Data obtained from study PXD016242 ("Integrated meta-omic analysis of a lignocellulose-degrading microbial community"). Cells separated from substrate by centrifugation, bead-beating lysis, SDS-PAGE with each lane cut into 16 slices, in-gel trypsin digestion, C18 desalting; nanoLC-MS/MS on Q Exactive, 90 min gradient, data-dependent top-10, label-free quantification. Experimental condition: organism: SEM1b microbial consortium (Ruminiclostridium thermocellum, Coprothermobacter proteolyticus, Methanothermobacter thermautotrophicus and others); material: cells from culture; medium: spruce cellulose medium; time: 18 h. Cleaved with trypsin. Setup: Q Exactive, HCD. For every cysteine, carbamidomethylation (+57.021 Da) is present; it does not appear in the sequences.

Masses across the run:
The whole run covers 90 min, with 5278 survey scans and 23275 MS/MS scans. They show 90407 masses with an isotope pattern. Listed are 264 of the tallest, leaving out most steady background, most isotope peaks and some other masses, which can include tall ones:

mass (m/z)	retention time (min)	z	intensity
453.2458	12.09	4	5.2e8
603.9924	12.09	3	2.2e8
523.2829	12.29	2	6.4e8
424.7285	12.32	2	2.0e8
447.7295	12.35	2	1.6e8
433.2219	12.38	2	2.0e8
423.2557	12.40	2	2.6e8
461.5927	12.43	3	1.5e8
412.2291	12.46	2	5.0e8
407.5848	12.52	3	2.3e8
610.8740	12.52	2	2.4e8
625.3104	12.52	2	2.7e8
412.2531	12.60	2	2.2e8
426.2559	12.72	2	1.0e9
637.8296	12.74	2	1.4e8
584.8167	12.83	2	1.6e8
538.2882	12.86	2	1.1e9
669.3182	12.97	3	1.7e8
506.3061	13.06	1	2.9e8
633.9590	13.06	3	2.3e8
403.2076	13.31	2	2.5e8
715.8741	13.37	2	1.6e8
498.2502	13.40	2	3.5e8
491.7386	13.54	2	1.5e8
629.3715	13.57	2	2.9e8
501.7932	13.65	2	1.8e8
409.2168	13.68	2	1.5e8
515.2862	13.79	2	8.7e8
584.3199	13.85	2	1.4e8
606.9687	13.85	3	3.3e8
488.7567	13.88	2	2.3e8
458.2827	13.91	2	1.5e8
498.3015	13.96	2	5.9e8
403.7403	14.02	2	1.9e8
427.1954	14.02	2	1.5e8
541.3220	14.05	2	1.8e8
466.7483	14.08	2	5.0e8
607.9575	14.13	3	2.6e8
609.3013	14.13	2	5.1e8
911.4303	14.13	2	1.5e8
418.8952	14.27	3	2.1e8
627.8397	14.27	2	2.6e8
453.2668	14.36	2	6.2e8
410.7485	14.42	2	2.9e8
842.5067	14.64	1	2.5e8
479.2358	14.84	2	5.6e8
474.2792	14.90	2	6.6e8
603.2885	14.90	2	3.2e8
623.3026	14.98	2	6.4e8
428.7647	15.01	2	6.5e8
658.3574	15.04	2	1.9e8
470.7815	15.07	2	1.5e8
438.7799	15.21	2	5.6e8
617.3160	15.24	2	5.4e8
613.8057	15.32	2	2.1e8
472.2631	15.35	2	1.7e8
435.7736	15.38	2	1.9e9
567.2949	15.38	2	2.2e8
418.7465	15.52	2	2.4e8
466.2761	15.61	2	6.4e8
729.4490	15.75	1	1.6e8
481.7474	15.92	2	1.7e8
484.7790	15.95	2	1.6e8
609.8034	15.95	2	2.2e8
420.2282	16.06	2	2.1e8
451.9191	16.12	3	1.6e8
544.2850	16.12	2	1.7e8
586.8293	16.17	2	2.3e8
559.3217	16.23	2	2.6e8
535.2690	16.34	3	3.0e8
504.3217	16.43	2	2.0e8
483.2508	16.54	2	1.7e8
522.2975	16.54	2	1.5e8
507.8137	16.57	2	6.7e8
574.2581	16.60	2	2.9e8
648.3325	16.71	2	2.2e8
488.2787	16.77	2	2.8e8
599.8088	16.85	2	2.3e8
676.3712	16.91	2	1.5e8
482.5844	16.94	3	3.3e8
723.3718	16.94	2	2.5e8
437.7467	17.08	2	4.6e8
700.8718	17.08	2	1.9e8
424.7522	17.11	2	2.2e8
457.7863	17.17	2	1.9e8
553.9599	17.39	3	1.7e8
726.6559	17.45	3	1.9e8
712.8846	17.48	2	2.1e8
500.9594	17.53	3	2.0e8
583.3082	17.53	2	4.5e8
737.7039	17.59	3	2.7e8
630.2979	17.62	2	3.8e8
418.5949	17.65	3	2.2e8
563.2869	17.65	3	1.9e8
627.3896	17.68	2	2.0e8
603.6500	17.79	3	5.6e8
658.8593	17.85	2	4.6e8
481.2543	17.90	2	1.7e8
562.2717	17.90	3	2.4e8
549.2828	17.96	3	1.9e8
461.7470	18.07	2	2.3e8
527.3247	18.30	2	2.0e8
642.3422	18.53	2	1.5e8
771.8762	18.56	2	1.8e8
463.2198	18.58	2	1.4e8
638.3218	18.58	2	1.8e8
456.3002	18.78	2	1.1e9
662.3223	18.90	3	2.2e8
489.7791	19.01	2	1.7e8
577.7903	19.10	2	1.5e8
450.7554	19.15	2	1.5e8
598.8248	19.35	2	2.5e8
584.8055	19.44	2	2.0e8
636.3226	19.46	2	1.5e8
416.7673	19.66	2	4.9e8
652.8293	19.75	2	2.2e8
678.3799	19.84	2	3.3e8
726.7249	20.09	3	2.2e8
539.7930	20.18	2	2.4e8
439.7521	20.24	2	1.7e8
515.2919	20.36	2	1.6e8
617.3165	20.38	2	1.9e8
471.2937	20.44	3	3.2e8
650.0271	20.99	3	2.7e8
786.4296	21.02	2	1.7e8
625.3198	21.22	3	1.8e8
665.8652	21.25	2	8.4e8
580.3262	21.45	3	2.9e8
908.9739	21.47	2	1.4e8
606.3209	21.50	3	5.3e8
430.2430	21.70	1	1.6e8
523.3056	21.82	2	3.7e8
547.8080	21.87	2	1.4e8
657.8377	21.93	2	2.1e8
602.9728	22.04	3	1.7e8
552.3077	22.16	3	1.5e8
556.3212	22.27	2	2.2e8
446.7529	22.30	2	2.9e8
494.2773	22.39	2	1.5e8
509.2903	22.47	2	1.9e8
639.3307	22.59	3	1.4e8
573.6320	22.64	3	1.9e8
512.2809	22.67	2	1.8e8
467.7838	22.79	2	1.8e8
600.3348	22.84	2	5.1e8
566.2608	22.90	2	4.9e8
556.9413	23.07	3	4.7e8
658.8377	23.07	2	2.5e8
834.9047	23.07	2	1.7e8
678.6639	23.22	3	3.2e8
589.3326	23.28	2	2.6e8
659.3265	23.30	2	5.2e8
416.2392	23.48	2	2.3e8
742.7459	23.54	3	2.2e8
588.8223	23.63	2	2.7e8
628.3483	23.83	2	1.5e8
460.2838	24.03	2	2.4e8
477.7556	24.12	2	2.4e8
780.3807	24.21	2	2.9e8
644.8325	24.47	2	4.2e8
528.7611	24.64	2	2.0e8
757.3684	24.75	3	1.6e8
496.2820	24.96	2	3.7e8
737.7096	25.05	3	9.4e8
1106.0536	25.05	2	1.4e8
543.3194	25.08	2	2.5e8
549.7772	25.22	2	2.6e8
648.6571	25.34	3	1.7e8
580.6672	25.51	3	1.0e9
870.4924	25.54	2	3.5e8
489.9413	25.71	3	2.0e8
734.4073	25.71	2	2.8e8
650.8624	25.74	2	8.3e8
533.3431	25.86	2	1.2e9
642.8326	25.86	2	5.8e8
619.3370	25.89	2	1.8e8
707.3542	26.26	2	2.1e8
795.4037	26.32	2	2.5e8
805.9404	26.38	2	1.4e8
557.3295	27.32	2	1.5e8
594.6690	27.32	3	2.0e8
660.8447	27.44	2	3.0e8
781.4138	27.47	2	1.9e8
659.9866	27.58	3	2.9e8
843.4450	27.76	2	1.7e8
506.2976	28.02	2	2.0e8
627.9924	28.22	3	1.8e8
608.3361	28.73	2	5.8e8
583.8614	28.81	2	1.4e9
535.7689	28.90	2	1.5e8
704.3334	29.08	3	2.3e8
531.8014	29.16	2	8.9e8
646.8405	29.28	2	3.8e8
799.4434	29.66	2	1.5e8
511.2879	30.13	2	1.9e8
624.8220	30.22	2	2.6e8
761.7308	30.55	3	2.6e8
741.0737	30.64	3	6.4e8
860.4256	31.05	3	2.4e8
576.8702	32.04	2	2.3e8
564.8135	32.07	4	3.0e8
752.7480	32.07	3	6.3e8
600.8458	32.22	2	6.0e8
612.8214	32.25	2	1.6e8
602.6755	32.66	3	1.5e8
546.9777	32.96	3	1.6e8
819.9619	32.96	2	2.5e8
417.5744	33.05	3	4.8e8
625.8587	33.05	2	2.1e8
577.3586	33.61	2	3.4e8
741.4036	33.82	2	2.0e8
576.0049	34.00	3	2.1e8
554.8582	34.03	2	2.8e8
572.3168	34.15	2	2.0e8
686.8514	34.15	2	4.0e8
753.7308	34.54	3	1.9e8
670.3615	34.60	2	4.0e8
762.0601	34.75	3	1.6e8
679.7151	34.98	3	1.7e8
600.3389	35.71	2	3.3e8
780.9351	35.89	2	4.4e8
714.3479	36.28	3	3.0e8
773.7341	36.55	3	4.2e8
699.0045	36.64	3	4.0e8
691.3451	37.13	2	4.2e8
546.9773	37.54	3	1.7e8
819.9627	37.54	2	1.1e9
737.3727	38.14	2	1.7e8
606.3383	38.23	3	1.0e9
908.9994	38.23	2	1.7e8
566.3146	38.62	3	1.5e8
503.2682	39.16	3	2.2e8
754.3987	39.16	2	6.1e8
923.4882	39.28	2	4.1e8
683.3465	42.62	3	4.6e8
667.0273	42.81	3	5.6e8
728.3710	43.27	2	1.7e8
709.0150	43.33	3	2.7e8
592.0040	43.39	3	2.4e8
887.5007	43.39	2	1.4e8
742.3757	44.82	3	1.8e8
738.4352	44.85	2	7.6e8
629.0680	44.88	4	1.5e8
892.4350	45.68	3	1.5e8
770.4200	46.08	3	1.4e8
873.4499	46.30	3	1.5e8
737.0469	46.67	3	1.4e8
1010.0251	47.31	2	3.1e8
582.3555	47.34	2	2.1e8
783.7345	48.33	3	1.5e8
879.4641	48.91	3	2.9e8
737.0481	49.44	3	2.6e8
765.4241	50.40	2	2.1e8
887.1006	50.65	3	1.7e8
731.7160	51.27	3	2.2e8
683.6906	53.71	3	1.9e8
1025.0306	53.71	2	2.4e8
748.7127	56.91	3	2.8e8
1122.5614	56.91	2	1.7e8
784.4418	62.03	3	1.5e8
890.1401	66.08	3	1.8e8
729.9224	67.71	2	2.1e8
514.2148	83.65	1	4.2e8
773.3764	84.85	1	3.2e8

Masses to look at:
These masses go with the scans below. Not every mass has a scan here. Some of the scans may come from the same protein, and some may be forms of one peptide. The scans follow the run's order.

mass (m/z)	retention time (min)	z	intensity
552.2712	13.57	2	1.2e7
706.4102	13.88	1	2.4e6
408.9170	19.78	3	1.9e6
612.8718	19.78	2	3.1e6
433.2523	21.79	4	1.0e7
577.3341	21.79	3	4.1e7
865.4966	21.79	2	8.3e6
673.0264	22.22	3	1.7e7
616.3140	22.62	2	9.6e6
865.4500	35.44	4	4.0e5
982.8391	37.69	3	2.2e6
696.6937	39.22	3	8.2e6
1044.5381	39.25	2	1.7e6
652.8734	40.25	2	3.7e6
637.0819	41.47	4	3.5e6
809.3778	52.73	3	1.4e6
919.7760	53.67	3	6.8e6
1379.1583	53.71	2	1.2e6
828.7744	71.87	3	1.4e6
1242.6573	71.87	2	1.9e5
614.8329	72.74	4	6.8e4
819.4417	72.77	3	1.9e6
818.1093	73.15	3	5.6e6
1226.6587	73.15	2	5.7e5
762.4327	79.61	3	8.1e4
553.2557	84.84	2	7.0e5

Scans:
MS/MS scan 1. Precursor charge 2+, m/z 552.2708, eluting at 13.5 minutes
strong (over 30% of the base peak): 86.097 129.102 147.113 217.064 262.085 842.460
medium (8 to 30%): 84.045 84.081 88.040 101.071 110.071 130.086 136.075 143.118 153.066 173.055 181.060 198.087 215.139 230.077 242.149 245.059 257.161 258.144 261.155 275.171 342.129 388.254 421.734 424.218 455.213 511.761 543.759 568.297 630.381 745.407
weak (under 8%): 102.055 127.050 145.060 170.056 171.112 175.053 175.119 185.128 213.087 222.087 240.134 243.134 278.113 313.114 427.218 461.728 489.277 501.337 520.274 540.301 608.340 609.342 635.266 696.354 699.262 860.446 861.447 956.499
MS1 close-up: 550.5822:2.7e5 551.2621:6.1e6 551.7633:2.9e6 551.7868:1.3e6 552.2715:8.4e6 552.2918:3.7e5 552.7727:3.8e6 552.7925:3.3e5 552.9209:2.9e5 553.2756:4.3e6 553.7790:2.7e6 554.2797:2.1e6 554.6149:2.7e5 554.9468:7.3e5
Peak identities: 147.113: y1 +K, 275.171: y2 +Q, 388.254: y3 +L, 501.337: y4 +I, 630.381: y5 +E, 745.407: y6 +D, 842.460: y7 +P, 421.734: y7++, 956.499: y8 +N, 262.085: b2 +M[Oxidation]N, 129.102: y1-H2O, 130.086: y1-NH3, 257.161: y2-H2O, 258.144: y2-NH3, 198.087: b2-CH4SO, 245.059: b2-NH3, 699.262: b6-NH3, 520.274: precursor-CH4SO++, 543.759: precursor-NH3++, 342.129: internal PDE, 455.213: internal PDEI, 568.297: internal PDEIL, 696.354: internal PDEILQ, 84.045: imm E-H2O, 84.081: imm K-NH3, 86.097: imm L/I, 88.040: imm D, 101.071: imm Q, 102.055: imm E
Match: M[Oxidation]NPDEILQK (0.90)
Source protein: Putrescine aminotransferase (Putrescine--2-oxoglutaricacid transaminase) (PATase) (PAT) (COPRO5265_0652, B5Y8A4, Coprothermobacter proteolyticus)

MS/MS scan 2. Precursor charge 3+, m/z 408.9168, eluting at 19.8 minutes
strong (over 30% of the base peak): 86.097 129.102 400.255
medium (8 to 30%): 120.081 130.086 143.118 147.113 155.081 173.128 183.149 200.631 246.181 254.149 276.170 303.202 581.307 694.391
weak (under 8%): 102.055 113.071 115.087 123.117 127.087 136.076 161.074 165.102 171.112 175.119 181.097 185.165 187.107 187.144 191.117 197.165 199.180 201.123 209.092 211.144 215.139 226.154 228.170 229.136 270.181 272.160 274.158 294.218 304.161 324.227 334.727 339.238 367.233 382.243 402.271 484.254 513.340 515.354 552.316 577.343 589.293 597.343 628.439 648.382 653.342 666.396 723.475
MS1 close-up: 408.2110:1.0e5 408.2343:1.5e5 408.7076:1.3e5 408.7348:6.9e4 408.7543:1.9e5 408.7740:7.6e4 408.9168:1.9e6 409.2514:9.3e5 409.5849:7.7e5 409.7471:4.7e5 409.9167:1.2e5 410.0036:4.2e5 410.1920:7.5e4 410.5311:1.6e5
Peak identities: 147.113: y1 +K, 246.181: y2 +V, 303.202: y3 +G, 400.255: y4 +P, 200.631: y4++, 513.340: y5 +L, 723.475: y7 +PL, 129.102: y1-H2O, 130.086: y1-NH3, 228.170: y2-H2O, 382.243: y4-H2O, 209.092: b2-H2O, 484.254: b4-H2O, 581.307: b5-H2O, 694.391: b6-H2O, 102.055: a1, 127.087: internal PG-CO, 155.081: internal PG, 183.149: internal PL-CO, 211.144: internal PL, 226.154: internal KP, 254.149: internal PGV, 276.170: internal FK, 324.227: internal PLL, 339.238: internal KPL, 367.233: internal LPGV, 86.097: imm L/I, 120.081: imm F
Match: EPFKPLLPGVK (0.99)
Source protein: Putrescine aminotransferase (Putrescine--2-oxoglutaricacid transaminase) (PATase) (PAT) (COPRO5265_0652, B5Y8A4, Coprothermobacter proteolyticus)

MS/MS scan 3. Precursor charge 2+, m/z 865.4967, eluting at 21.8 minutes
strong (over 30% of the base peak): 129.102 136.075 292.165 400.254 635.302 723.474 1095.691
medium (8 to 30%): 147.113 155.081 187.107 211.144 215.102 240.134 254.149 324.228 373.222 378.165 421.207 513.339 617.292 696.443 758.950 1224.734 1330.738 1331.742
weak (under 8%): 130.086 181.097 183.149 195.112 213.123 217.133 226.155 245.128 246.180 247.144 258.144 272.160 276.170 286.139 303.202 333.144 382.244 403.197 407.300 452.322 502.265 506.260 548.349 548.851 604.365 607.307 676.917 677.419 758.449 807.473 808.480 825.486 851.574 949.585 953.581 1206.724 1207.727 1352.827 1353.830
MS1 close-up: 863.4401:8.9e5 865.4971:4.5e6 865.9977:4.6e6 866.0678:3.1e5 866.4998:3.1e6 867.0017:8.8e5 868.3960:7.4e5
Relative to scan 2, this peptide measures about 505.25 Da heavier. The peaks in common include that scan's y1, y2, y3, y4, y5 and y7.
Peak identities: 147.113: y1 +K, 246.180: y2 +V, 303.202: y3 +G, 400.254: y4 +P, 513.339: y5 +L, 723.474: y7 +PL, 851.574: y8 +K, 1095.691: y10 +PF, 548.349: y10++, 1224.734: y11 +E, 1352.827: y12 +K, 676.917: y12++, 758.449: y13++ +Y, 215.102: b2 +DV, 378.165: b3 +Y, 506.260: b4 +K, 635.302: b5 +E, 1330.738: b11, 129.102: y1-H2O, 130.086: y1-NH3, 382.244: y4-H2O, 1206.724: y11-H2O, 617.292: b5-H2O, 187.107: a2, 607.307: a5, 155.081: internal PG, 183.149: internal PL-CO, 211.144: internal PL, 217.133: internal PF-CO, 226.155: internal KP, 240.134: internal KE-H2O, 245.128: internal PF, 254.149: internal PGV, 258.144: internal KE, 276.170: internal FK, 292.165: internal YK, 324.228: internal PLL, 373.222: internal PFK, 403.197: internal YKE-H2O, 421.207: internal YKE, 452.322: internal KPLL, 502.265: internal KEPF, 696.443: internal PFKPLL, 136.075: imm Y, 548.851: y10++ M+1, 677.419: y12++ M+1, 758.950: y13++ M+1, 1207.727: y11-H2O M+1, 1331.742: b11 M+1, 1353.830: y12 M+1
Match: DVYKEPFKPLLPGVK (0.99)
Source protein: Putrescine aminotransferase (Putrescine--2-oxoglutaricacid transaminase) (PATase) (PAT) (COPRO5265_0652, B5Y8A4, Coprothermobacter proteolyticus)

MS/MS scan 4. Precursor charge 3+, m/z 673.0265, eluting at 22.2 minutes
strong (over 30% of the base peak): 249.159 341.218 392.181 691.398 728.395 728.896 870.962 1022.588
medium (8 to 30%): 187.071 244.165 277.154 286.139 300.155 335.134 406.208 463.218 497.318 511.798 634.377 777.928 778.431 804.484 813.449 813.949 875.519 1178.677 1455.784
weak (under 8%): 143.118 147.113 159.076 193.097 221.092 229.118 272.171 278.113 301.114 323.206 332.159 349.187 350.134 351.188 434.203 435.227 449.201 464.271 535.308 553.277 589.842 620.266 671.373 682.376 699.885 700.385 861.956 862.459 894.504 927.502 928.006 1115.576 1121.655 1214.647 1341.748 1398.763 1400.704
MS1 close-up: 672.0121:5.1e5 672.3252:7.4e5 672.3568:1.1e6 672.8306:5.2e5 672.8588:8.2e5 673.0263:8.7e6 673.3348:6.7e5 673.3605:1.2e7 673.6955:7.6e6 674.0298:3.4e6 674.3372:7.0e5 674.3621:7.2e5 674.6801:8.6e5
Peak identities: none
Match: unassigned

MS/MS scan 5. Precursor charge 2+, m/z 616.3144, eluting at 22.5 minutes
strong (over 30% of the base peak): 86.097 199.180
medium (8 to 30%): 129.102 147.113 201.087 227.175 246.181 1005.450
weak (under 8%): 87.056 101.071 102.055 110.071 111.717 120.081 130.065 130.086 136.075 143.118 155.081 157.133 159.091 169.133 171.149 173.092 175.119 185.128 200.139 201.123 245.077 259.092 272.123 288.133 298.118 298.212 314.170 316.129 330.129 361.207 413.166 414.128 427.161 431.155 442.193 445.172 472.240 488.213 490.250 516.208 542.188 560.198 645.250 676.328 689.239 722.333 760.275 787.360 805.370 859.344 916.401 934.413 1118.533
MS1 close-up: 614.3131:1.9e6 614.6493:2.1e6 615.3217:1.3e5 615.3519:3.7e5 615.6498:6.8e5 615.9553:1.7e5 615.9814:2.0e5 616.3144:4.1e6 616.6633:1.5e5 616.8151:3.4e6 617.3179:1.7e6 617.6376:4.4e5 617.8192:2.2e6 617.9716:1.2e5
Peak identities: 147.113: y1 +K, 246.181: y2 +V, 361.207: y3 +D, 490.250: y4 +E, 676.328: y5 +W, 805.370: y6 +E, 934.413: y7 +E, 1005.450: y8 +A, 1118.533: y9 +L, 227.175: b2 +LL, 298.212: b3 +A, 129.102: y1-H2O, 130.086: y1-NH3, 472.240: y4-H2O, 787.360: y6-H2O, 916.401: y7-H2O, 199.180: a2, 157.133: internal LA-CO, 173.092: internal AE-CO, 185.128: internal LA, 201.087: internal AE, 245.077: internal ED, 259.092: internal EE, 288.133: internal EW-CO, 298.118: internal EW-H2O, 314.170: internal LAE, 316.129: internal EW, 330.129: internal AEE, 427.161: internal EEW-H2O, 431.155: internal WED, 445.172: internal EEW, 516.208: internal AEEW, 560.198: internal EWED, 86.097: imm L/I, 102.055: imm E, 159.091: imm W
Match: LLAEEWEDVK (0.99)
Source protein: Putrescine aminotransferase (Putrescine--2-oxoglutaricacid transaminase) (PATase) (PAT) (COPRO5265_0652, B5Y8A4, Coprothermobacter proteolyticus)

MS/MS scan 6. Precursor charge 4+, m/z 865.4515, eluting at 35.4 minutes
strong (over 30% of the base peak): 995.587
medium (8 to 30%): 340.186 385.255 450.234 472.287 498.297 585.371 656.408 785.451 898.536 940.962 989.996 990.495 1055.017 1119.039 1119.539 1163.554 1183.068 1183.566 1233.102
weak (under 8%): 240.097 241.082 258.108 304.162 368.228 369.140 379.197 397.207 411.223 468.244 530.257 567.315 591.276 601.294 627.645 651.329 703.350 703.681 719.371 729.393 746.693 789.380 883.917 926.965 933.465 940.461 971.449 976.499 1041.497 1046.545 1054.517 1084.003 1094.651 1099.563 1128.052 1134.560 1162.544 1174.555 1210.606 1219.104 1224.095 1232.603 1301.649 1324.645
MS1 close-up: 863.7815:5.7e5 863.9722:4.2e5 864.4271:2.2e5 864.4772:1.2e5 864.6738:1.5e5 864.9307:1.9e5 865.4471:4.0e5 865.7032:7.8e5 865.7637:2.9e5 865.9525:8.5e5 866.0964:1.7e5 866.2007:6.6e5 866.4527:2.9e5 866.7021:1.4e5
Peak identities: none
Match: unidentified

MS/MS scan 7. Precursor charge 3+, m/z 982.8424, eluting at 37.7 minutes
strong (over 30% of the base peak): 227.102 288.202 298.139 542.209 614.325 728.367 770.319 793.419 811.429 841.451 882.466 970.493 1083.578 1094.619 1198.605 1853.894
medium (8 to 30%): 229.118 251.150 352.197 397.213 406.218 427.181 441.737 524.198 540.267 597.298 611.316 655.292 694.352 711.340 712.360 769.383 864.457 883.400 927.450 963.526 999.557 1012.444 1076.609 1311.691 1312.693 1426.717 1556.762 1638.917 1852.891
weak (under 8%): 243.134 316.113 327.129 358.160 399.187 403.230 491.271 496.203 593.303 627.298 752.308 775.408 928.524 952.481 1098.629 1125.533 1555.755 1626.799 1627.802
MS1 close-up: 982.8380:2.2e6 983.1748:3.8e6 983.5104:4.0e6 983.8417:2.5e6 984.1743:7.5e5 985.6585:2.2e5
Peak identities: 288.202: y2 +IR, 403.230: y3 +D, 614.325: y5 +PN, 728.367: y6 +N, 841.451: y7 +I, 970.493: y8 +E, 1083.578: y9 +I, 1198.605: y10 +D, 1311.691: y11 +I, 1426.717: y12 +D, 1555.755: y13 +E, 1626.799: y14 +A, 1852.891: y16 +PE, 251.150: b2 +IH, 352.197: b3 +T, 611.316: b6 +STA, 712.360: b7 +T, 811.429: b8 +V, 406.218: b8++, 882.466: b9 +A, 441.737: b9++, 491.271: b10++ +V, 1094.619: b11 +L, 597.298: y5-NH3, 711.340: y6-NH3, 952.481: y8-H2O, 769.383: y13-H2O++, 593.303: b6-H2O, 694.352: b7-H2O, 793.419: b8-H2O, 397.213: b8-H2O++, 864.457: b9-H2O, 963.526: b10-H2O, 1076.609: b11-H2O, 227.102: internal PE, 229.118: internal DI, 243.134: internal IE, 298.139: internal PEA, 316.113: internal AED, 327.129: internal PND, 358.160: internal EDI, 427.181: internal PEAE, 542.209: internal PEAED, 655.292: internal PEAEDI, 1312.693: y11 M+1, 1556.762: y13 M+1, 1627.802: y14 M+1, 1853.894: y16 M+1
Match: IHTSTATVAVLPEAEDIDIEINPNDIR (0.98)
Source protein: Peptide chain release factor 1 (prfA, A0A1H2R477, Tepidimicrobium xylanilyticum)

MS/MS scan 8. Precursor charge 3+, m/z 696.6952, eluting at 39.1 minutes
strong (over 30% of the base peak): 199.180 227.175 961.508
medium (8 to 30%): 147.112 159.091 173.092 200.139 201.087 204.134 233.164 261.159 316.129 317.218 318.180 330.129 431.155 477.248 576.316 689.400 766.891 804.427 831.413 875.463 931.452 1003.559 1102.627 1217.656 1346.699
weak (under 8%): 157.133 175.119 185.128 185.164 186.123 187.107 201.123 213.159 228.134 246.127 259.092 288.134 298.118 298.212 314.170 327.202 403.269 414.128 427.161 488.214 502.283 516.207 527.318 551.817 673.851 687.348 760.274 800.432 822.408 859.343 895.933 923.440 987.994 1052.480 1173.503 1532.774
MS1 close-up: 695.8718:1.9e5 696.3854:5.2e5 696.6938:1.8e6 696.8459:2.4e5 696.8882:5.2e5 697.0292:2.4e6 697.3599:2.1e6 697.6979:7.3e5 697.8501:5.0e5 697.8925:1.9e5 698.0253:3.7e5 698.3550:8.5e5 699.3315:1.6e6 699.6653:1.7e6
Relative to scan 5, this peptide measures about 856.45 Da heavier. The peaks in common include scan 5's b2, b3 and y1. Shifted by that mass: scan 5's y2 to 1102.627 (y10 here), y3 to 1217.656 (y11 here), y4 to 1346.699 (y12 here), y5 to 1532.774 (y13 here).
Peak identities: 147.112: y1 +K, 204.134: y2 +G, 317.218: y3 +L, 477.248: y4 +C, 576.316: y5 +V, 689.400: y6 +I, 804.427: y7 +D, 875.463: y8 +A, 1003.559: y9 +K, 502.283: y9++, 1102.627: y10 +V, 551.817: y10++, 1217.656: y11 +D, 1346.699: y12 +E, 673.851: y12++, 1532.774: y13 +W, 766.891: y13++, 831.413: y14++ +E, 895.933: y15++ +E, 931.452: y16++ +A, 987.994: y17++ +L, 227.175: b2 +LL, 298.212: b3 +A, 186.123: y2-H2O, 187.107: y2-NH3, 822.408: y14-H2O++, 199.180: a2, 157.133: internal LA-CO, 173.092: internal AE-CO, 185.128: internal LA, 185.164: internal IV-CO, 200.139: internal KA, 201.087: internal AE, 213.159: internal IV, 259.092: internal EE, 288.134: internal EW-CO, 298.118: internal EW-H2O, 314.170: internal LAE, 316.129: internal EW, 330.129: internal AEE, 431.155: internal WED, 488.214: internal DIVC, 516.207: internal AEEW, 159.091: imm W
Match: LLAEEWEDVKADIVCLGK (0.99)
Source protein: Putrescine aminotransferase (Putrescine--2-oxoglutaricacid transaminase) (PATase) (PAT) (COPRO5265_0652, B5Y8A4, Coprothermobacter proteolyticus)

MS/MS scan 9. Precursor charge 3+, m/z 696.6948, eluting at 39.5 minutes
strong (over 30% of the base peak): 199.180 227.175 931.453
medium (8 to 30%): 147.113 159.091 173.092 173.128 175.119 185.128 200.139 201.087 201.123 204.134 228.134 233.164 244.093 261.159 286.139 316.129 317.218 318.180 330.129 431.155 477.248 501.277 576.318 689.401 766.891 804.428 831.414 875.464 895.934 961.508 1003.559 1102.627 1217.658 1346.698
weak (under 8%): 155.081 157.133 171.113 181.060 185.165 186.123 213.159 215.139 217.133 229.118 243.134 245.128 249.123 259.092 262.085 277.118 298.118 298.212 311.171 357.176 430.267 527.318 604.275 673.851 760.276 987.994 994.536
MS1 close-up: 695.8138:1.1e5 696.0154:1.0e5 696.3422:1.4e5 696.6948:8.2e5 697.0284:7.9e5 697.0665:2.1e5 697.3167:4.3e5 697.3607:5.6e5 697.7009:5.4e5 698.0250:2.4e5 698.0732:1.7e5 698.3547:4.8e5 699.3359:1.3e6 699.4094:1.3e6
Same precursor as scan 8 and at about the same time. Shared peaks include scan 8's y11, y12, y12++, y13++, y14++, y15++, y16++ and y17++.
Peak identities: 147.113: y1 +K, 204.134: y2 +G, 317.218: y3 +L, 477.248: y4 +C, 576.318: y5 +V, 689.401: y6 +I, 804.428: y7 +D, 875.464: y8 +A, 1003.559: y9 +K, 1102.627: y10 +V, 1217.658: y11 +D, 1346.698: y12 +E, 673.851: y12++, 766.891: y13++ +W, 831.414: y14++ +E, 895.934: y15++ +E, 931.453: y16++ +A, 987.994: y17++ +L, 227.175: b2 +LL, 298.212: b3 +A, 186.123: y2-H2O, 199.180: a2, 157.133: internal LA-CO, 171.113: internal LG, 173.092: internal AE-CO, 185.128: internal LA, 185.165: internal IV-CO, 200.139: internal KA, 201.087: internal AE, 201.123: internal DI-CO, 213.159: internal IV, 229.118: internal DI, 259.092: internal EE, 298.118: internal EW-H2O, 316.129: internal EW, 330.129: internal AEE, 431.155: internal WED, 159.091: imm W
Match: LLAEEWEDVKADIVCLGK (0.99)
Source protein: Putrescine aminotransferase (Putrescine--2-oxoglutaricacid transaminase) (PATase) (PAT) (COPRO5265_0652, B5Y8A4, Coprothermobacter proteolyticus)

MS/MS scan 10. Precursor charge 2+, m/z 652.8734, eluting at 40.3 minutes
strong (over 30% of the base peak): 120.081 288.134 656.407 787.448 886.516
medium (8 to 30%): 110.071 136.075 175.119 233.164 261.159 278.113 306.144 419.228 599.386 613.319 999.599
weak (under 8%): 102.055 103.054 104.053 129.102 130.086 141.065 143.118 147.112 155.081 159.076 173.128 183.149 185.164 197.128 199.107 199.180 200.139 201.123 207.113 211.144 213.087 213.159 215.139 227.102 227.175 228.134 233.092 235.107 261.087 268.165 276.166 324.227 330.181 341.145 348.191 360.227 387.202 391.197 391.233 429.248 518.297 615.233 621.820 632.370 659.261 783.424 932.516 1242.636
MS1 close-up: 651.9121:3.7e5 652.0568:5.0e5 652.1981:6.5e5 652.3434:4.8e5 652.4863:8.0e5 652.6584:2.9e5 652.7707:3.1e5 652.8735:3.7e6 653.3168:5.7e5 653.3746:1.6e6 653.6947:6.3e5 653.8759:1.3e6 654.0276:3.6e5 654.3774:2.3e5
Peak identities: 175.119: y1 +R, 276.166: y2 +T, 599.386: y5 +PLL, 656.407: y6 +G, 787.448: y7 +M, 886.516: y8 +V, 999.599: y9 +L, 159.076: b2 +AS, 306.144: b3 +F, 419.228: b4 +L, 518.297: b5 +V, 141.065: b2-H2O, 288.134: b3-H2O, 391.233: a4, 155.081: internal GP, 183.149: internal PL-CO, 185.164: internal LV-CO, 197.128: internal LT-H2O, 199.180: internal LL-CO, 207.113: internal SF-CO, 211.144: internal PL, 213.159: internal LV, 215.139: internal LT, 227.175: internal LL, 233.164: internal FL-CO, 235.107: internal SF, 261.159: internal FL, 268.165: internal GPL, 324.227: internal PLL, 330.181: internal SFL-H2O, 348.191: internal SFL, 360.227: internal FLV, 104.053: imm M, 120.081: imm F
Match: ASFLVMGPLLTR (0.99)
Source protein: UDP-N-acetylglucosamine 1-carboxyvinyltransferase (murA, A0A1H2R0B2, Tepidimicrobium xylanilyticum)
Likely co-fragmented peptide: YNILLVPGTGFGLPGHFR (3+, m/z 653.36): 278.113: b2, 391.197: b3, 613.319: y5, 783.424: y7, 1242.636: y12

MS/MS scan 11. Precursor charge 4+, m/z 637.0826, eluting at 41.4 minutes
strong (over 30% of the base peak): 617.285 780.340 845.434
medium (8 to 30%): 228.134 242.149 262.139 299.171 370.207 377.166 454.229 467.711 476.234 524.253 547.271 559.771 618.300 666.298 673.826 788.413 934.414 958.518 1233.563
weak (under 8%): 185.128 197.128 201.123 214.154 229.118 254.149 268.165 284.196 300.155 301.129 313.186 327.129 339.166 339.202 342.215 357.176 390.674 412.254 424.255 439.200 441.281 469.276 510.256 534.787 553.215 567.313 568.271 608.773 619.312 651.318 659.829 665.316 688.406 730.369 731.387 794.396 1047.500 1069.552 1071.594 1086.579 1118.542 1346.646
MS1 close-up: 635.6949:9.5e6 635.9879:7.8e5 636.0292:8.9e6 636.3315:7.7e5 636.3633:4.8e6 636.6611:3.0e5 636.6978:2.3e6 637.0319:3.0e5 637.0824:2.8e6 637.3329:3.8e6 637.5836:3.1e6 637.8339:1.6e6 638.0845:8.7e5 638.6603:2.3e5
Peak identities: 262.139: y2 +DK, 377.166: y3 +D, 476.234: y4 +V, 547.271: y5 +A, 731.387: y7 +LA, 788.413: y8 +G, 845.434: y9 +G, 958.518: y10 +L, 1086.579: y11 +Q, 301.129: b2 +YH, 553.215: b4 +DH, 666.298: b5 +I, 780.340: b6 +N, 390.674: b6++, 439.200: b7++ +P, 934.414: b8 +G, 467.711: b8++, 1047.500: b9 +L, 524.253: b9++, 1118.542: b10 +A, 559.771: b10++, 1233.563: b11 +D, 617.285: b11++, 1346.646: b12 +L, 673.826: b12++, 730.369: b13++ +L, 794.396: b14++ +Q, 1069.552: y11-NH3, 534.787: y11-H2O++, 608.773: b11-NH3++, 665.316: b12-NH3++, 185.128: internal LA, 201.123: internal DL-CO, 214.154: internal LQ-CO, 228.134: internal IN, 229.118: internal DL, 242.149: internal LQ, 268.165: internal PGL, 299.171: internal QLG, 300.155: internal LAD, 313.186: internal GLAA, 339.202: internal PGLA, 357.176: internal GLAD, 412.254: internal LQLG, 454.229: internal PGLAD, 567.313: internal PGLADL
Match: YHDHINPGLADLLQLGGLAAVDDK (0.99)
Source protein: Putrescine aminotransferase (Putrescine--2-oxoglutaricacid transaminase) (PATase) (PAT) (COPRO5265_0652, B5Y8A4, Coprothermobacter proteolyticus)

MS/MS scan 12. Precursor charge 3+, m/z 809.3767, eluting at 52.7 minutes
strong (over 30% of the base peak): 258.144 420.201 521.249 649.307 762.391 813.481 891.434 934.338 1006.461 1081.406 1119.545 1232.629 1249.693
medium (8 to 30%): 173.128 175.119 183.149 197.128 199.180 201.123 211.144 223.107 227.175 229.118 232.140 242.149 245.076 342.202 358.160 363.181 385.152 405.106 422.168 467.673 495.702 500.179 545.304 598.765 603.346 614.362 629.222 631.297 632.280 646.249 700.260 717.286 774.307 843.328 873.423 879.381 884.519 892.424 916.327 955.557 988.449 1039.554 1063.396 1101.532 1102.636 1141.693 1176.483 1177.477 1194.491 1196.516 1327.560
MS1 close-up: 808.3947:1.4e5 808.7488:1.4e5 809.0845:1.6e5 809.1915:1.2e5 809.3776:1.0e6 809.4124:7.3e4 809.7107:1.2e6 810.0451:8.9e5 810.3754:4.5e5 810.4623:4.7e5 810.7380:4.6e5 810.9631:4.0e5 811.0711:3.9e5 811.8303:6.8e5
Peak identities: 175.119: y1 +R, 232.140: y2 +G, 363.181: y3 +M, 420.201: y4 +G, 521.249: y5 +T, 649.307: y6 +Q, 762.391: y7 +I, 891.434: y8 +E, 1006.461: y9 +D, 1119.545: y10 +L, 1232.629: y11 +I, 242.149: b2 +QL, 646.249: b5 +CDE, 717.286: b6 +A, 774.307: b7 +G, 934.338: b8 +C, 1081.406: b9 +F, 1194.491: b10 +L, 631.297: y6-H2O, 632.280: y6-NH3, 873.423: y8-H2O, 988.449: y9-H2O, 1101.532: y10-H2O, 385.152: b3-NH3, 500.179: b4-NH3, 629.222: b5-NH3, 700.260: b6-NH3, 916.327: b8-H2O, 1063.396: b9-H2O, 1176.483: b10-H2O, 199.180: internal LI-CO, 201.123: internal LD-CO, 227.175: internal LI, 229.118: internal LD, 245.076: internal DE, 342.202: internal ILD, 358.160: internal LDE, 405.106: internal CDE, 1177.477: b10-H2O M+1
Match: QLCDEAGCFLILDEIQTGMGR (0.99)
Source protein: Putrescine aminotransferase (Putrescine--2-oxoglutaricacid transaminase) (PATase) (PAT) (COPRO5265_0652, B5Y8A4, Coprothermobacter proteolyticus)

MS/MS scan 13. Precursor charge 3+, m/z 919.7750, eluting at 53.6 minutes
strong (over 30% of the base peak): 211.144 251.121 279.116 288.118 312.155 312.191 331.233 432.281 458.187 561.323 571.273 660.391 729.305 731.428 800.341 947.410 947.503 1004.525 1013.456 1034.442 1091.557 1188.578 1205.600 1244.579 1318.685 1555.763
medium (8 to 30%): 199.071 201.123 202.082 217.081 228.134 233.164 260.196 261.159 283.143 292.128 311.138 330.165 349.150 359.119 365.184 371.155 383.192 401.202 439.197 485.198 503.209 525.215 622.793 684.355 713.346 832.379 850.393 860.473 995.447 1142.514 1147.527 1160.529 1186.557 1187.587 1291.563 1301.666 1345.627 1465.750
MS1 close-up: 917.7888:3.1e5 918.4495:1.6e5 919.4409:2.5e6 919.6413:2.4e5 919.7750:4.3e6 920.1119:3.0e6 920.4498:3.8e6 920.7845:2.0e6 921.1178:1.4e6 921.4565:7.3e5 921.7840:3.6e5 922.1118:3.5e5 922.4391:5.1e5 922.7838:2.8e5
Peak identities: 260.196: y2 +LK, 331.233: y3 +A, 432.281: y4 +T, 561.323: y5 +E, 660.391: y6 +V, 731.428: y7 +A, 860.473: y8 +E, 947.503: y9 +S, 1004.525: y10 +G, 1091.557: y11 +S, 1205.600: y12 +N, 1318.685: y13 +L, 1465.750: y14 +F, 201.123: b2 +LS, 330.165: b3 +E, 401.202: b4 +A, 850.393: b8, 1013.456: b9 +Y, 1160.529: b10 +F, 1291.563: b11 +M, 1187.587: y12-H2O, 1188.578: y12-NH3, 1301.666: y13-NH3, 312.155: b3-H2O, 383.192: b4-H2O, 832.379: b8-H2O, 995.447: b9-H2O, 1142.514: b10-H2O, 199.071: internal SE-H2O, 202.082: internal NS, 217.081: internal SE, 228.134: internal LN, 233.164: internal FL-CO, 251.121: internal FM-CO, 261.159: internal FL, 279.116: internal FM, 283.143: internal YF-CO, 288.118: internal SEA, 292.128: internal YQ, 311.138: internal YF, 349.150: internal GYQ, 439.197: internal QYF
Match: LSEATGYQYFMFLNSGSEAVETALK with an M+1 precursor (0.99)
Source protein: Putrescine aminotransferase (Putrescine--2-oxoglutaricacid transaminase) (PATase) (PAT) (COPRO5265_0652, B5Y8A4, Coprothermobacter proteolyticus)

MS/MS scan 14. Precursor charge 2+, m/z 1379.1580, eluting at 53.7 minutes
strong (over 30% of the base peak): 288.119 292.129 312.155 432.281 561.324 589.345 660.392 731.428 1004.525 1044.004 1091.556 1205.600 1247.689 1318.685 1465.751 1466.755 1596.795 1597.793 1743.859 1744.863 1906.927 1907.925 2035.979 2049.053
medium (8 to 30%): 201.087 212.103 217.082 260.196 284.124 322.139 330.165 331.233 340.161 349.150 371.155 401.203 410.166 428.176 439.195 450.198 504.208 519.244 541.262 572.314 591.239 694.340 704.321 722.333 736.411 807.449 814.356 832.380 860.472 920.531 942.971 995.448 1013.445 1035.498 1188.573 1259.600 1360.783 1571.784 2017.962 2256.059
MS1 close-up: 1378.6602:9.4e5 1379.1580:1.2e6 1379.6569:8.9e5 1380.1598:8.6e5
Peak identities: 260.196: y2 +LK, 331.233: y3 +A, 432.281: y4 +T, 561.324: y5 +E, 660.392: y6 +V, 731.428: y7 +A, 860.472: y8 +E, 1004.525: y10 +GS, 1091.556: y11 +S, 1205.600: y12 +N, 1318.685: y13 +L, 1465.751: y14 +F, 1596.795: y15 +M, 1743.859: y16 +F, 1906.927: y17 +Y, 330.165: b3 +LSE, 401.203: b4 +A, 722.333: b7 +TGY, 1188.573: y12-NH3, 2017.962: y18-NH3, 312.155: b3-H2O, 541.262: b6-H2O, 704.321: b7-H2O, 832.380: b8-H2O, 995.448: b9-H2O, 694.340: a7, 201.087: internal EA, 217.082: internal SE, 288.119: internal SEA, 292.129: internal YQ, 322.139: internal TGY, 349.150: internal GYQ, 439.195: internal QYF, 450.198: internal TGYQ, 1466.755: y14 M+1, 1597.793: y15 M+1, 1744.863: y16 M+1, 1907.925: y17 M+1
Match: LSEATGYQYFMFLNSGSEAVETALK with an M+1 precursor (0.99)
Source protein: Putrescine aminotransferase (Putrescine--2-oxoglutaricacid transaminase) (PATase) (PAT) (COPRO5265_0652, B5Y8A4, Coprothermobacter proteolyticus)

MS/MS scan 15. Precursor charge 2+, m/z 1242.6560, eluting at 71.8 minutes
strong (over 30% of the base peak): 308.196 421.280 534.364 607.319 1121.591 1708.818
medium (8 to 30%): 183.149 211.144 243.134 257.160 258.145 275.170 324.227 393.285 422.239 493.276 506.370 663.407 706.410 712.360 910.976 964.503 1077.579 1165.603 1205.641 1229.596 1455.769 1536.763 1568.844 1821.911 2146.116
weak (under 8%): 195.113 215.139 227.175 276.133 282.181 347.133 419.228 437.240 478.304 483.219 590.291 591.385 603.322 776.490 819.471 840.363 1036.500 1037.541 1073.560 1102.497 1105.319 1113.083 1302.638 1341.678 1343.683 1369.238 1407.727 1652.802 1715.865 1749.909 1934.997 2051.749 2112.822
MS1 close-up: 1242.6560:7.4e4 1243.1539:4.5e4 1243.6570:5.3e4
Peak identities: 275.170: y2 +QK, 422.239: y3 +F, 493.276: y4 +A, 607.319: y5 +N, 819.471: y7 +LV, 1037.541: y8 +W[Dioxidation], 1165.603: y9 +Q, 1407.727: y11 +EI, 1536.763: y12 +E, 1708.818: y14 +GD, 1821.911: y15 +I, 1934.997: y16 +I, 1121.591: y19++ +PPL, 243.134: b2 +IE, 437.240: b4 +PP, 663.407: b6 +LI, 776.490: b7 +I, 1077.579: b10 +GDE, 257.160: y2-H2O, 258.145: y2-NH3, 590.291: y5-NH3, 1113.083: y19-NH3++, 419.228: b4-H2O, 215.139: a2, 183.149: internal PL-CO, 195.113: internal PP, 211.144: internal PL, 227.175: internal LI, 276.133: internal FQ, 308.196: internal PPL, 324.227: internal PLI, 347.133: internal QW[Dioxidation], 421.280: internal PPLI, 534.364: internal PPLII, 591.385: internal PPLIIG
Match: IEPPLIIGDEEIQW[Dioxidation]LVNAFQK (0.90)
Source protein: Putrescine aminotransferase (Putrescine--2-oxoglutaricacid transaminase) (PATase) (PAT) (COPRO5265_0652, B5Y8A4, Coprothermobacter proteolyticus)

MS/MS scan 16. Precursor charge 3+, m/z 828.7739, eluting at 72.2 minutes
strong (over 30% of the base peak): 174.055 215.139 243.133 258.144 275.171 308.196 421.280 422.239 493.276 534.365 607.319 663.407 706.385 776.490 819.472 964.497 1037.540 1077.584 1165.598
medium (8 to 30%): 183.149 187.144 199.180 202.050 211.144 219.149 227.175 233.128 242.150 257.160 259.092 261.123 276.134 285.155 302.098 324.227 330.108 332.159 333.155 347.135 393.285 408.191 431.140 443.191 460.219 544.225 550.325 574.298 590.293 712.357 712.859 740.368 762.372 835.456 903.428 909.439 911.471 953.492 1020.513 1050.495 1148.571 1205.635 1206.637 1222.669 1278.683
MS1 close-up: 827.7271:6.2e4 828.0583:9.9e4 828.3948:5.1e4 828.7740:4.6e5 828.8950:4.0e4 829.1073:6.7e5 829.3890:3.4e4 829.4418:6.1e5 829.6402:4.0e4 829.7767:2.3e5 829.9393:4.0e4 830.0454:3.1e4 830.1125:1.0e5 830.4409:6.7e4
The same neutral mass as scan 15, at another charge and at about the same time. Recurring here: scan 15's b10, y2, y3, y4, y5, y7, y8 and y9.
Peak identities: 275.171: y2 +QK, 422.239: y3 +F, 493.276: y4 +A, 607.319: y5 +N, 706.385: y6 +V, 819.472: y7 +L, 1037.540: y8 +W[Dioxidation], 1165.598: y9 +Q, 1278.683: y10 +I, 243.133: b2 +IE, 550.325: b5 +PPL, 663.407: b6 +I, 776.490: b7 +I, 1077.584: b10 +GDE, 257.160: y2-H2O, 258.144: y2-NH3, 590.293: y5-NH3, 1020.513: y8-NH3, 1148.571: y9-NH3, 215.139: a2, 183.149: internal PL-CO, 199.180: internal LI-CO, 211.144: internal PL, 227.175: internal LI, 242.150: internal IQ, 259.092: internal EE, 276.134: internal FQ, 285.155: internal VNA, 302.098: internal GDE, 308.196: internal PPL, 324.227: internal PLI, 332.159: internal W[Dioxidation]L, 333.155: internal NAF, 347.135: internal QW[Dioxidation], 421.280: internal PPLI, 431.140: internal GDEE, 460.219: internal IQW[Dioxidation], 534.365: internal PPLII
Match: IEPPLIIGDEEIQW[Dioxidation]LVNAFQK (0.90)
Source protein: Putrescine aminotransferase (Putrescine--2-oxoglutaricacid transaminase) (PATase) (PAT) (COPRO5265_0652, B5Y8A4, Coprothermobacter proteolyticus)

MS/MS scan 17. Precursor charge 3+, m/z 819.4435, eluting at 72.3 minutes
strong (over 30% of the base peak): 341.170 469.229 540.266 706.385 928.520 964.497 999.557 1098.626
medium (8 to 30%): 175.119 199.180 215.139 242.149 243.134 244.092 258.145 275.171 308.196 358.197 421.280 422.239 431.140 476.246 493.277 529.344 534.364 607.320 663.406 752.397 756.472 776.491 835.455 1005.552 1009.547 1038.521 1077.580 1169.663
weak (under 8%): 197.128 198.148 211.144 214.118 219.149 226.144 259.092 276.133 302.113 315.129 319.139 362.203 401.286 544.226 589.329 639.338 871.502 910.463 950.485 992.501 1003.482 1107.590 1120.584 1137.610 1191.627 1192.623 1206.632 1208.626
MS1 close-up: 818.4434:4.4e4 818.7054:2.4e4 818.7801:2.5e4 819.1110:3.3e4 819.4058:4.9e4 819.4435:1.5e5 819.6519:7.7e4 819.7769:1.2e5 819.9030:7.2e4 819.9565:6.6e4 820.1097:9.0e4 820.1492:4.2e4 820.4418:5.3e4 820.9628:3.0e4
Relative to scan 15, this peptide measures about 27.99 Da lighter. The peaks in common include scan 15's b2, b6, b7, b10, y2, y3, y4 and y5. Shifted by that mass, divided by the ion's charge: scan 15's y8 to 1009.547, y9 to 1137.610, y19++ to 1107.590.
Peak identities: 275.171: y2 +QK, 422.239: y3 +F, 493.277: y4 +A, 607.320: y5 +N, 706.385: y6 +V, 1009.547: y8 +W[Trp->Kynurenin]L, 1137.610: y9 +Q, 1107.590: y19++, 243.134: b2 +IE, 663.406: b6, 776.491: b7 +I, 1077.580: b10 +GDE, 1206.632: b11 +E, 258.145: y2-NH3, 476.246: y4-NH3, 1120.584: y9-NH3, 215.139: a2, 308.196: internal PPL, 421.280: internal PPLI, 431.140: internal GDEE, 534.364: internal PPLII
Match: IEPPLIIGDEEIQW[Trp->Kynurenin]LVNAFQK (0.85)
Source protein: Putrescine aminotransferase (Putrescine--2-oxoglutaricacid transaminase) (PATase) (PAT) (COPRO5265_0652, B5Y8A4, Coprothermobacter proteolyticus)

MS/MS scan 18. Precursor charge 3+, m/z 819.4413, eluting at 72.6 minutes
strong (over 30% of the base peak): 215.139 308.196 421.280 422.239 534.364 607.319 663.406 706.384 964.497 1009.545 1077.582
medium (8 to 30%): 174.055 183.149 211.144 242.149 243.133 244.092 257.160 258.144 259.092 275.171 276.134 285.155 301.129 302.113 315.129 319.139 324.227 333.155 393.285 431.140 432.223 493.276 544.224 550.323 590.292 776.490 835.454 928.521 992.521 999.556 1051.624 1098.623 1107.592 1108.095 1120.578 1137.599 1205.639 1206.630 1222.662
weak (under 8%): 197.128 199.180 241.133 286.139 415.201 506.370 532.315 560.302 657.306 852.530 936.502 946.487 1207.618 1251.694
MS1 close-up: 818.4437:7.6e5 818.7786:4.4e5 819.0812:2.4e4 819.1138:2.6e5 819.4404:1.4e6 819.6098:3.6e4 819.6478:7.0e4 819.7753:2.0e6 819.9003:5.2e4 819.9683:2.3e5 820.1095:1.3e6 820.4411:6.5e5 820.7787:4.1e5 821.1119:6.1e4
The same precursor as scan 17 and at about the same time. Recurring here: scan 17's y2, y3, y4, y5, y6, y8, y9 and y19++.
Peak identities: 275.171: y2 +QK, 422.239: y3 +F, 493.276: y4 +A, 607.319: y5 +N, 706.384: y6 +V, 1009.545: y8 +W[Trp->Kynurenin]L, 1137.599: y9 +Q, 1107.592: y19++, 243.133: b2 +IE, 550.323: b5 +PPL, 663.406: b6 +I, 776.490: b7 +I, 1077.582: b10 +GDE, 1206.630: b11 +E, 257.160: y2-H2O, 258.144: y2-NH3, 590.292: y5-NH3, 992.521: y8-NH3, 1120.578: y9-NH3, 532.315: b5-H2O, 215.139: a2, 183.149: internal PL-CO, 211.144: internal PL, 242.149: internal IQ, 259.092: internal EE, 276.134: internal FQ, 285.155: internal VNA, 286.139: internal IGD, 308.196: internal PPL, 319.139: internal QW[Trp->Kynurenin], 324.227: internal PLI, 333.155: internal NAF, 421.280: internal PPLI, 431.140: internal GDEE, 432.223: internal IQW[Trp->Kynurenin], 534.364: internal PPLII, 1108.095: y19++ M+1
Match: IEPPLIIGDEEIQW[Trp->Kynurenin]LVNAFQK (0.90)
Source protein: Putrescine aminotransferase (Putrescine--2-oxoglutaricacid transaminase) (PATase) (PAT) (COPRO5265_0652, B5Y8A4, Coprothermobacter proteolyticus)

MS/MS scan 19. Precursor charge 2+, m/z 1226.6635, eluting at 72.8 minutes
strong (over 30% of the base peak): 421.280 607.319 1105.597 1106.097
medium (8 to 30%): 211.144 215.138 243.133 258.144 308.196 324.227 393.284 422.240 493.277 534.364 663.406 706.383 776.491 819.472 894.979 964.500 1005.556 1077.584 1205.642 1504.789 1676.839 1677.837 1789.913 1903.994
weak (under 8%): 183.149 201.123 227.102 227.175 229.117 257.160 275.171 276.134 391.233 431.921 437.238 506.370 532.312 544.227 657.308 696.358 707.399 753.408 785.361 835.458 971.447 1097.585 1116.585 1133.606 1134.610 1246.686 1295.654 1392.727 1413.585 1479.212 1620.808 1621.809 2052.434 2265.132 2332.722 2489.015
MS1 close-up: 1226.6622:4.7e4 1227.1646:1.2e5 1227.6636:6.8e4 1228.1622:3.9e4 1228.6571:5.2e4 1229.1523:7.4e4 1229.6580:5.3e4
Relative to scan 18, the neutral mass is about 3.99 Da lighter. Shared peaks include that scan's b6, b7, b10, y2, y3, y4, y5 and y6. Shifted by that mass, divided by the ion's charge: scan 18's y8 to 1005.556, y9 to 1133.606, y19++ to 1105.597.
Peak identities: 275.171: y2 +QK, 422.240: y3 +F, 493.277: y4 +A, 607.319: y5 +N, 706.383: y6 +V, 819.472: y7 +L, 1005.556: y8 +W, 1133.606: y9 +Q, 1246.686: y10 +I, 1504.789: y12 +EE, 1676.839: y14 +GD, 1789.913: y15 +I, 1105.597: y19++, 243.133: b2 +IE, 437.238: b4 +PP, 663.406: b6 +LI, 776.491: b7 +I, 1077.584: b10 +GDE, 257.160: y2-H2O, 258.144: y2-NH3, 1116.585: y9-NH3, 532.312: b5-H2O, 215.138: a2, 308.196: internal PPL, 324.227: internal PLI, 421.280: internal PPLI, 534.364: internal PPLII, 1677.837: y14 M+1
Match: IEPPLIIGDEEIQWLVNAFQK (0.99)
Source protein: Putrescine aminotransferase (Putrescine--2-oxoglutaricacid transaminase) (PATase) (PAT) (COPRO5265_0652, B5Y8A4, Coprothermobacter proteolyticus)

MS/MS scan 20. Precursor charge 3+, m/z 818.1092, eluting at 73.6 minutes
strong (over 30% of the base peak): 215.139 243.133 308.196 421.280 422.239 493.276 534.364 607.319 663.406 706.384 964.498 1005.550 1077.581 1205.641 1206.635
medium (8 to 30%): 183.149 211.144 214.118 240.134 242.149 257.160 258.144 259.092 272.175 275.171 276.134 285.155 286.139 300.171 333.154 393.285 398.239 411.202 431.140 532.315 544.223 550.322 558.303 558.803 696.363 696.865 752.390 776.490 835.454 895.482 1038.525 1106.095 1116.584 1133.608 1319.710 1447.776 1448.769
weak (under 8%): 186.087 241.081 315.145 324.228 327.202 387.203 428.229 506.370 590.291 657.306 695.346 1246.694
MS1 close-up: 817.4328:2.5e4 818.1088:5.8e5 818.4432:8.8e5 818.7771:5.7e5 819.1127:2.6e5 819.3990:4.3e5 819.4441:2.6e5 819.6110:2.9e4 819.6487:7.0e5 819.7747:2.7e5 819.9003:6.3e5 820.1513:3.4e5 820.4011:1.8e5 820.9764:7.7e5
The same neutral mass as scan 19, at another charge. Shared peaks include scan 19's y2, y3, y4, y5, y6, y8, y9 and y10.
Peak identities: 275.171: y2 +QK, 422.239: y3 +F, 493.276: y4 +A, 607.319: y5 +N, 706.384: y6 +V, 1005.550: y8 +WL, 1133.608: y9 +Q, 1246.694: y10 +I, 243.133: b2 +IE, 550.322: b5 +PPL, 663.406: b6 +I, 776.490: b7 +I, 1077.581: b10 +GDE, 1319.710: b12 +EI, 1447.776: b13 +Q, 257.160: y2-H2O, 258.144: y2-NH3, 590.291: y5-NH3, 1116.584: y9-NH3, 532.315: b5-H2O, 215.139: a2, 183.149: internal PL-CO, 186.087: internal NA, 211.144: internal PL, 214.118: internal VN, 241.081: internal EE-H2O, 242.149: internal IQ, 259.092: internal EE, 272.175: internal WL-CO, 276.134: internal FQ, 285.155: internal VNA, 286.139: internal IGD, 300.171: internal WL, 308.196: internal PPL, 315.145: internal QW, 324.228: internal PLI, 327.202: internal LVN, 333.154: internal NAF, 398.239: internal LVNA, 421.280: internal PPLI, 428.229: internal IQW, 431.140: internal GDEE, 534.364: internal PPLII, 1448.769: b13 M+1
Match: IEPPLIIGDEEIQWLVNAFQK (0.99)
Source protein: Putrescine aminotransferase (Putrescine--2-oxoglutaricacid transaminase) (PATase) (PAT) (COPRO5265_0652, B5Y8A4, Coprothermobacter proteolyticus)

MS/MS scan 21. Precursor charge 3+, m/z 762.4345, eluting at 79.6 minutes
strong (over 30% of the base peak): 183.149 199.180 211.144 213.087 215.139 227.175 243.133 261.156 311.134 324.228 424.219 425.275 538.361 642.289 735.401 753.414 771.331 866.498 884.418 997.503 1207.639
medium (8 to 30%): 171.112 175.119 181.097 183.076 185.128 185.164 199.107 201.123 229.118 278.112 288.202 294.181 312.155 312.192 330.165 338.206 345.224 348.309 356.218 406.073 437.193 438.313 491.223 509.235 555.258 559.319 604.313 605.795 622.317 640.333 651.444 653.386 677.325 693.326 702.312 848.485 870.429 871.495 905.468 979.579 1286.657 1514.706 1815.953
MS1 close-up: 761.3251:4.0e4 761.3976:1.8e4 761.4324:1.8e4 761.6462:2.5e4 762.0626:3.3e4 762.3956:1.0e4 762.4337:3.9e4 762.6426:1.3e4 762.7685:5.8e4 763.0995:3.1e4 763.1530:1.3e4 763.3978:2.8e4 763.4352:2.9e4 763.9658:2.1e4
Peak identities: 261.156: y2 +NK, 424.219: y3 +Y, 555.258: y4 +M, 642.289: y5 +S, 771.331: y6 +E, 884.418: y7 +L, 997.503: y8 +I, 1207.639: y10 +PL, 640.333: b6, 753.414: b7 +L, 866.498: b8 +I, 979.579: b9 +L, 183.076: b2-H2O, 311.134: b3-H2O, 509.235: b5-H2O, 622.317: b6-H2O, 735.401: b7-H2O, 848.485: b8-H2O, 294.181: internal PTI-H2O, 312.155: internal LES-H2O, 312.192: internal PTI, 324.228: internal PLI, 330.165: internal LES, 338.206: internal ILE-H2O, 356.218: internal ILE, 425.275: internal PTIL, 538.361: internal PTILI, 651.444: internal PTILIL, 653.386: internal PLILES
Match: EAQPTILILVPLILESMYNK (0.99)
Source protein: AMP-dependent synthetase and ligase (Cthe_1232, A3DET5, Acetivibrio thermocellus)

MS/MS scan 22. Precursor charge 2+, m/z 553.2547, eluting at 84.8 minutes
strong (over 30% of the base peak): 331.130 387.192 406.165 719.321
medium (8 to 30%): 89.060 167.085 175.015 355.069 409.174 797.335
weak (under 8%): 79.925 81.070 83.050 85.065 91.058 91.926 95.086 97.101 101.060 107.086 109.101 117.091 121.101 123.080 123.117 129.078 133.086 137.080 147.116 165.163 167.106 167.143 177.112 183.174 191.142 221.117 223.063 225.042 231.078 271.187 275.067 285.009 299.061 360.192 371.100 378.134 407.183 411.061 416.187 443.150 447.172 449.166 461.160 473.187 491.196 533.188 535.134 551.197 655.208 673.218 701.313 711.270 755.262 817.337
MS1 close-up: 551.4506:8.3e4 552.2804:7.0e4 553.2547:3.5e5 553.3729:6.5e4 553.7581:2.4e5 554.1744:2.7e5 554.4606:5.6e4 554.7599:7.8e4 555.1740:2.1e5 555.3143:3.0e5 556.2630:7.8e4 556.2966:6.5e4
Peak identities: none
Match: no reliable match

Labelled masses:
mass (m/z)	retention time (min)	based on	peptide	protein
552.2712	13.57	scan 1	M[Oxidation]NPDEILQK	Putrescine aminotransferase (Putrescine--2-oxoglutaricacid transaminase) (PATase) (PAT) (B5Y8A4)
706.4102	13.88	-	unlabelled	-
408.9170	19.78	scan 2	EPFKPLLPGVK	Putrescine aminotransferase (Putrescine--2-oxoglutaricacid transaminase) (PATase) (PAT) (B5Y8A4)
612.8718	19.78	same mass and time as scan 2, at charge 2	EPFKPLLPGVK	Putrescine aminotransferase (Putrescine--2-oxoglutaricacid transaminase) (PATase) (PAT) (B5Y8A4)
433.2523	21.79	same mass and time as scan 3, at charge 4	DVYKEPFKPLLPGVK	Putrescine aminotransferase (Putrescine--2-oxoglutaricacid transaminase) (PATase) (PAT) (B5Y8A4)
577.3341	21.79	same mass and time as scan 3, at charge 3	DVYKEPFKPLLPGVK	Putrescine aminotransferase (Putrescine--2-oxoglutaricacid transaminase) (PATase) (PAT) (B5Y8A4)
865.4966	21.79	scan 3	DVYKEPFKPLLPGVK	Putrescine aminotransferase (Putrescine--2-oxoglutaricacid transaminase) (PATase) (PAT) (B5Y8A4)
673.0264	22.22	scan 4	unlabelled	-
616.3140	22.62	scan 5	LLAEEWEDVK	Putrescine aminotransferase (Putrescine--2-oxoglutaricacid transaminase) (PATase) (PAT) (B5Y8A4)
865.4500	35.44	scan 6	unlabelled	-
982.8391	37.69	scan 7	IHTSTATVAVLPEAEDIDIEINPNDIR	prfA
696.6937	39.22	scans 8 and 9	LLAEEWEDVKADIVCLGK	Putrescine aminotransferase (Putrescine--2-oxoglutaricacid transaminase) (PATase) (PAT) (B5Y8A4)
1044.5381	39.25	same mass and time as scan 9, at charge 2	LLAEEWEDVKADIVCLGK	Putrescine aminotransferase (Putrescine--2-oxoglutaricacid transaminase) (PATase) (PAT) (B5Y8A4)
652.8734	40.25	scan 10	ASFLVMGPLLTR	murA
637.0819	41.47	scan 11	YHDHINPGLADLLQLGGLAAVDDK	Putrescine aminotransferase (Putrescine--2-oxoglutaricacid transaminase) (PATase) (PAT) (B5Y8A4)
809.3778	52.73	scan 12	QLCDEAGCFLILDEIQTGMGR	Putrescine aminotransferase (Putrescine--2-oxoglutaricacid transaminase) (PATase) (PAT) (B5Y8A4)
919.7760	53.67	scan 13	LSEATGYQYFMFLNSGSEAVETALK with an M+1 precursor	Putrescine aminotransferase (Putrescine--2-oxoglutaricacid transaminase) (PATase) (PAT) (B5Y8A4)
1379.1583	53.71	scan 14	LSEATGYQYFMFLNSGSEAVETALK with an M+1 precursor	Putrescine aminotransferase (Putrescine--2-oxoglutaricacid transaminase) (PATase) (PAT) (B5Y8A4)
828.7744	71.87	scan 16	IEPPLIIGDEEIQW[Dioxidation]LVNAFQK	Putrescine aminotransferase (Putrescine--2-oxoglutaricacid transaminase) (PATase) (PAT) (B5Y8A4)
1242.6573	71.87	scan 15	IEPPLIIGDEEIQW[Dioxidation]LVNAFQK	Putrescine aminotransferase (Putrescine--2-oxoglutaricacid transaminase) (PATase) (PAT) (B5Y8A4)
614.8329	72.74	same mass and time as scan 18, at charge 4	IEPPLIIGDEEIQW[Trp->Kynurenin]LVNAFQK	Putrescine aminotransferase (Putrescine--2-oxoglutaricacid transaminase) (PATase) (PAT) (B5Y8A4)
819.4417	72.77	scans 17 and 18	IEPPLIIGDEEIQW[Trp->Kynurenin]LVNAFQK	Putrescine aminotransferase (Putrescine--2-oxoglutaricacid transaminase) (PATase) (PAT) (B5Y8A4)
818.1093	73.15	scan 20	IEPPLIIGDEEIQWLVNAFQK	Putrescine aminotransferase (Putrescine--2-oxoglutaricacid transaminase) (PATase) (PAT) (B5Y8A4)
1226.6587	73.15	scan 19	IEPPLIIGDEEIQWLVNAFQK	Putrescine aminotransferase (Putrescine--2-oxoglutaricacid transaminase) (PATase) (PAT) (B5Y8A4)
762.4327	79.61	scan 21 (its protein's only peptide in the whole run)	EAQPTILILVPLILESMYNK	AMP-dependent synthetase and ligase (A3DET5) (rests on one peptide)
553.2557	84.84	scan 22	unlabelled	-

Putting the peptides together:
- Scans 1, 2, 3, 5, 8, 9, 11, 12, 13, 14, 15, 16, 17, 18, 19 and 20: 9 peptides of Putrescine aminotransferase (Putrescine--2-oxoglutaricacid transaminase) (PATase) (PAT) (COPRO5265_0652, B5Y8A4, Coprothermobacter proteolyticus). These scans cover residues 1-33, 96-120, 152-166, 211-231, 235-252 and 379-399 of its 413 residues.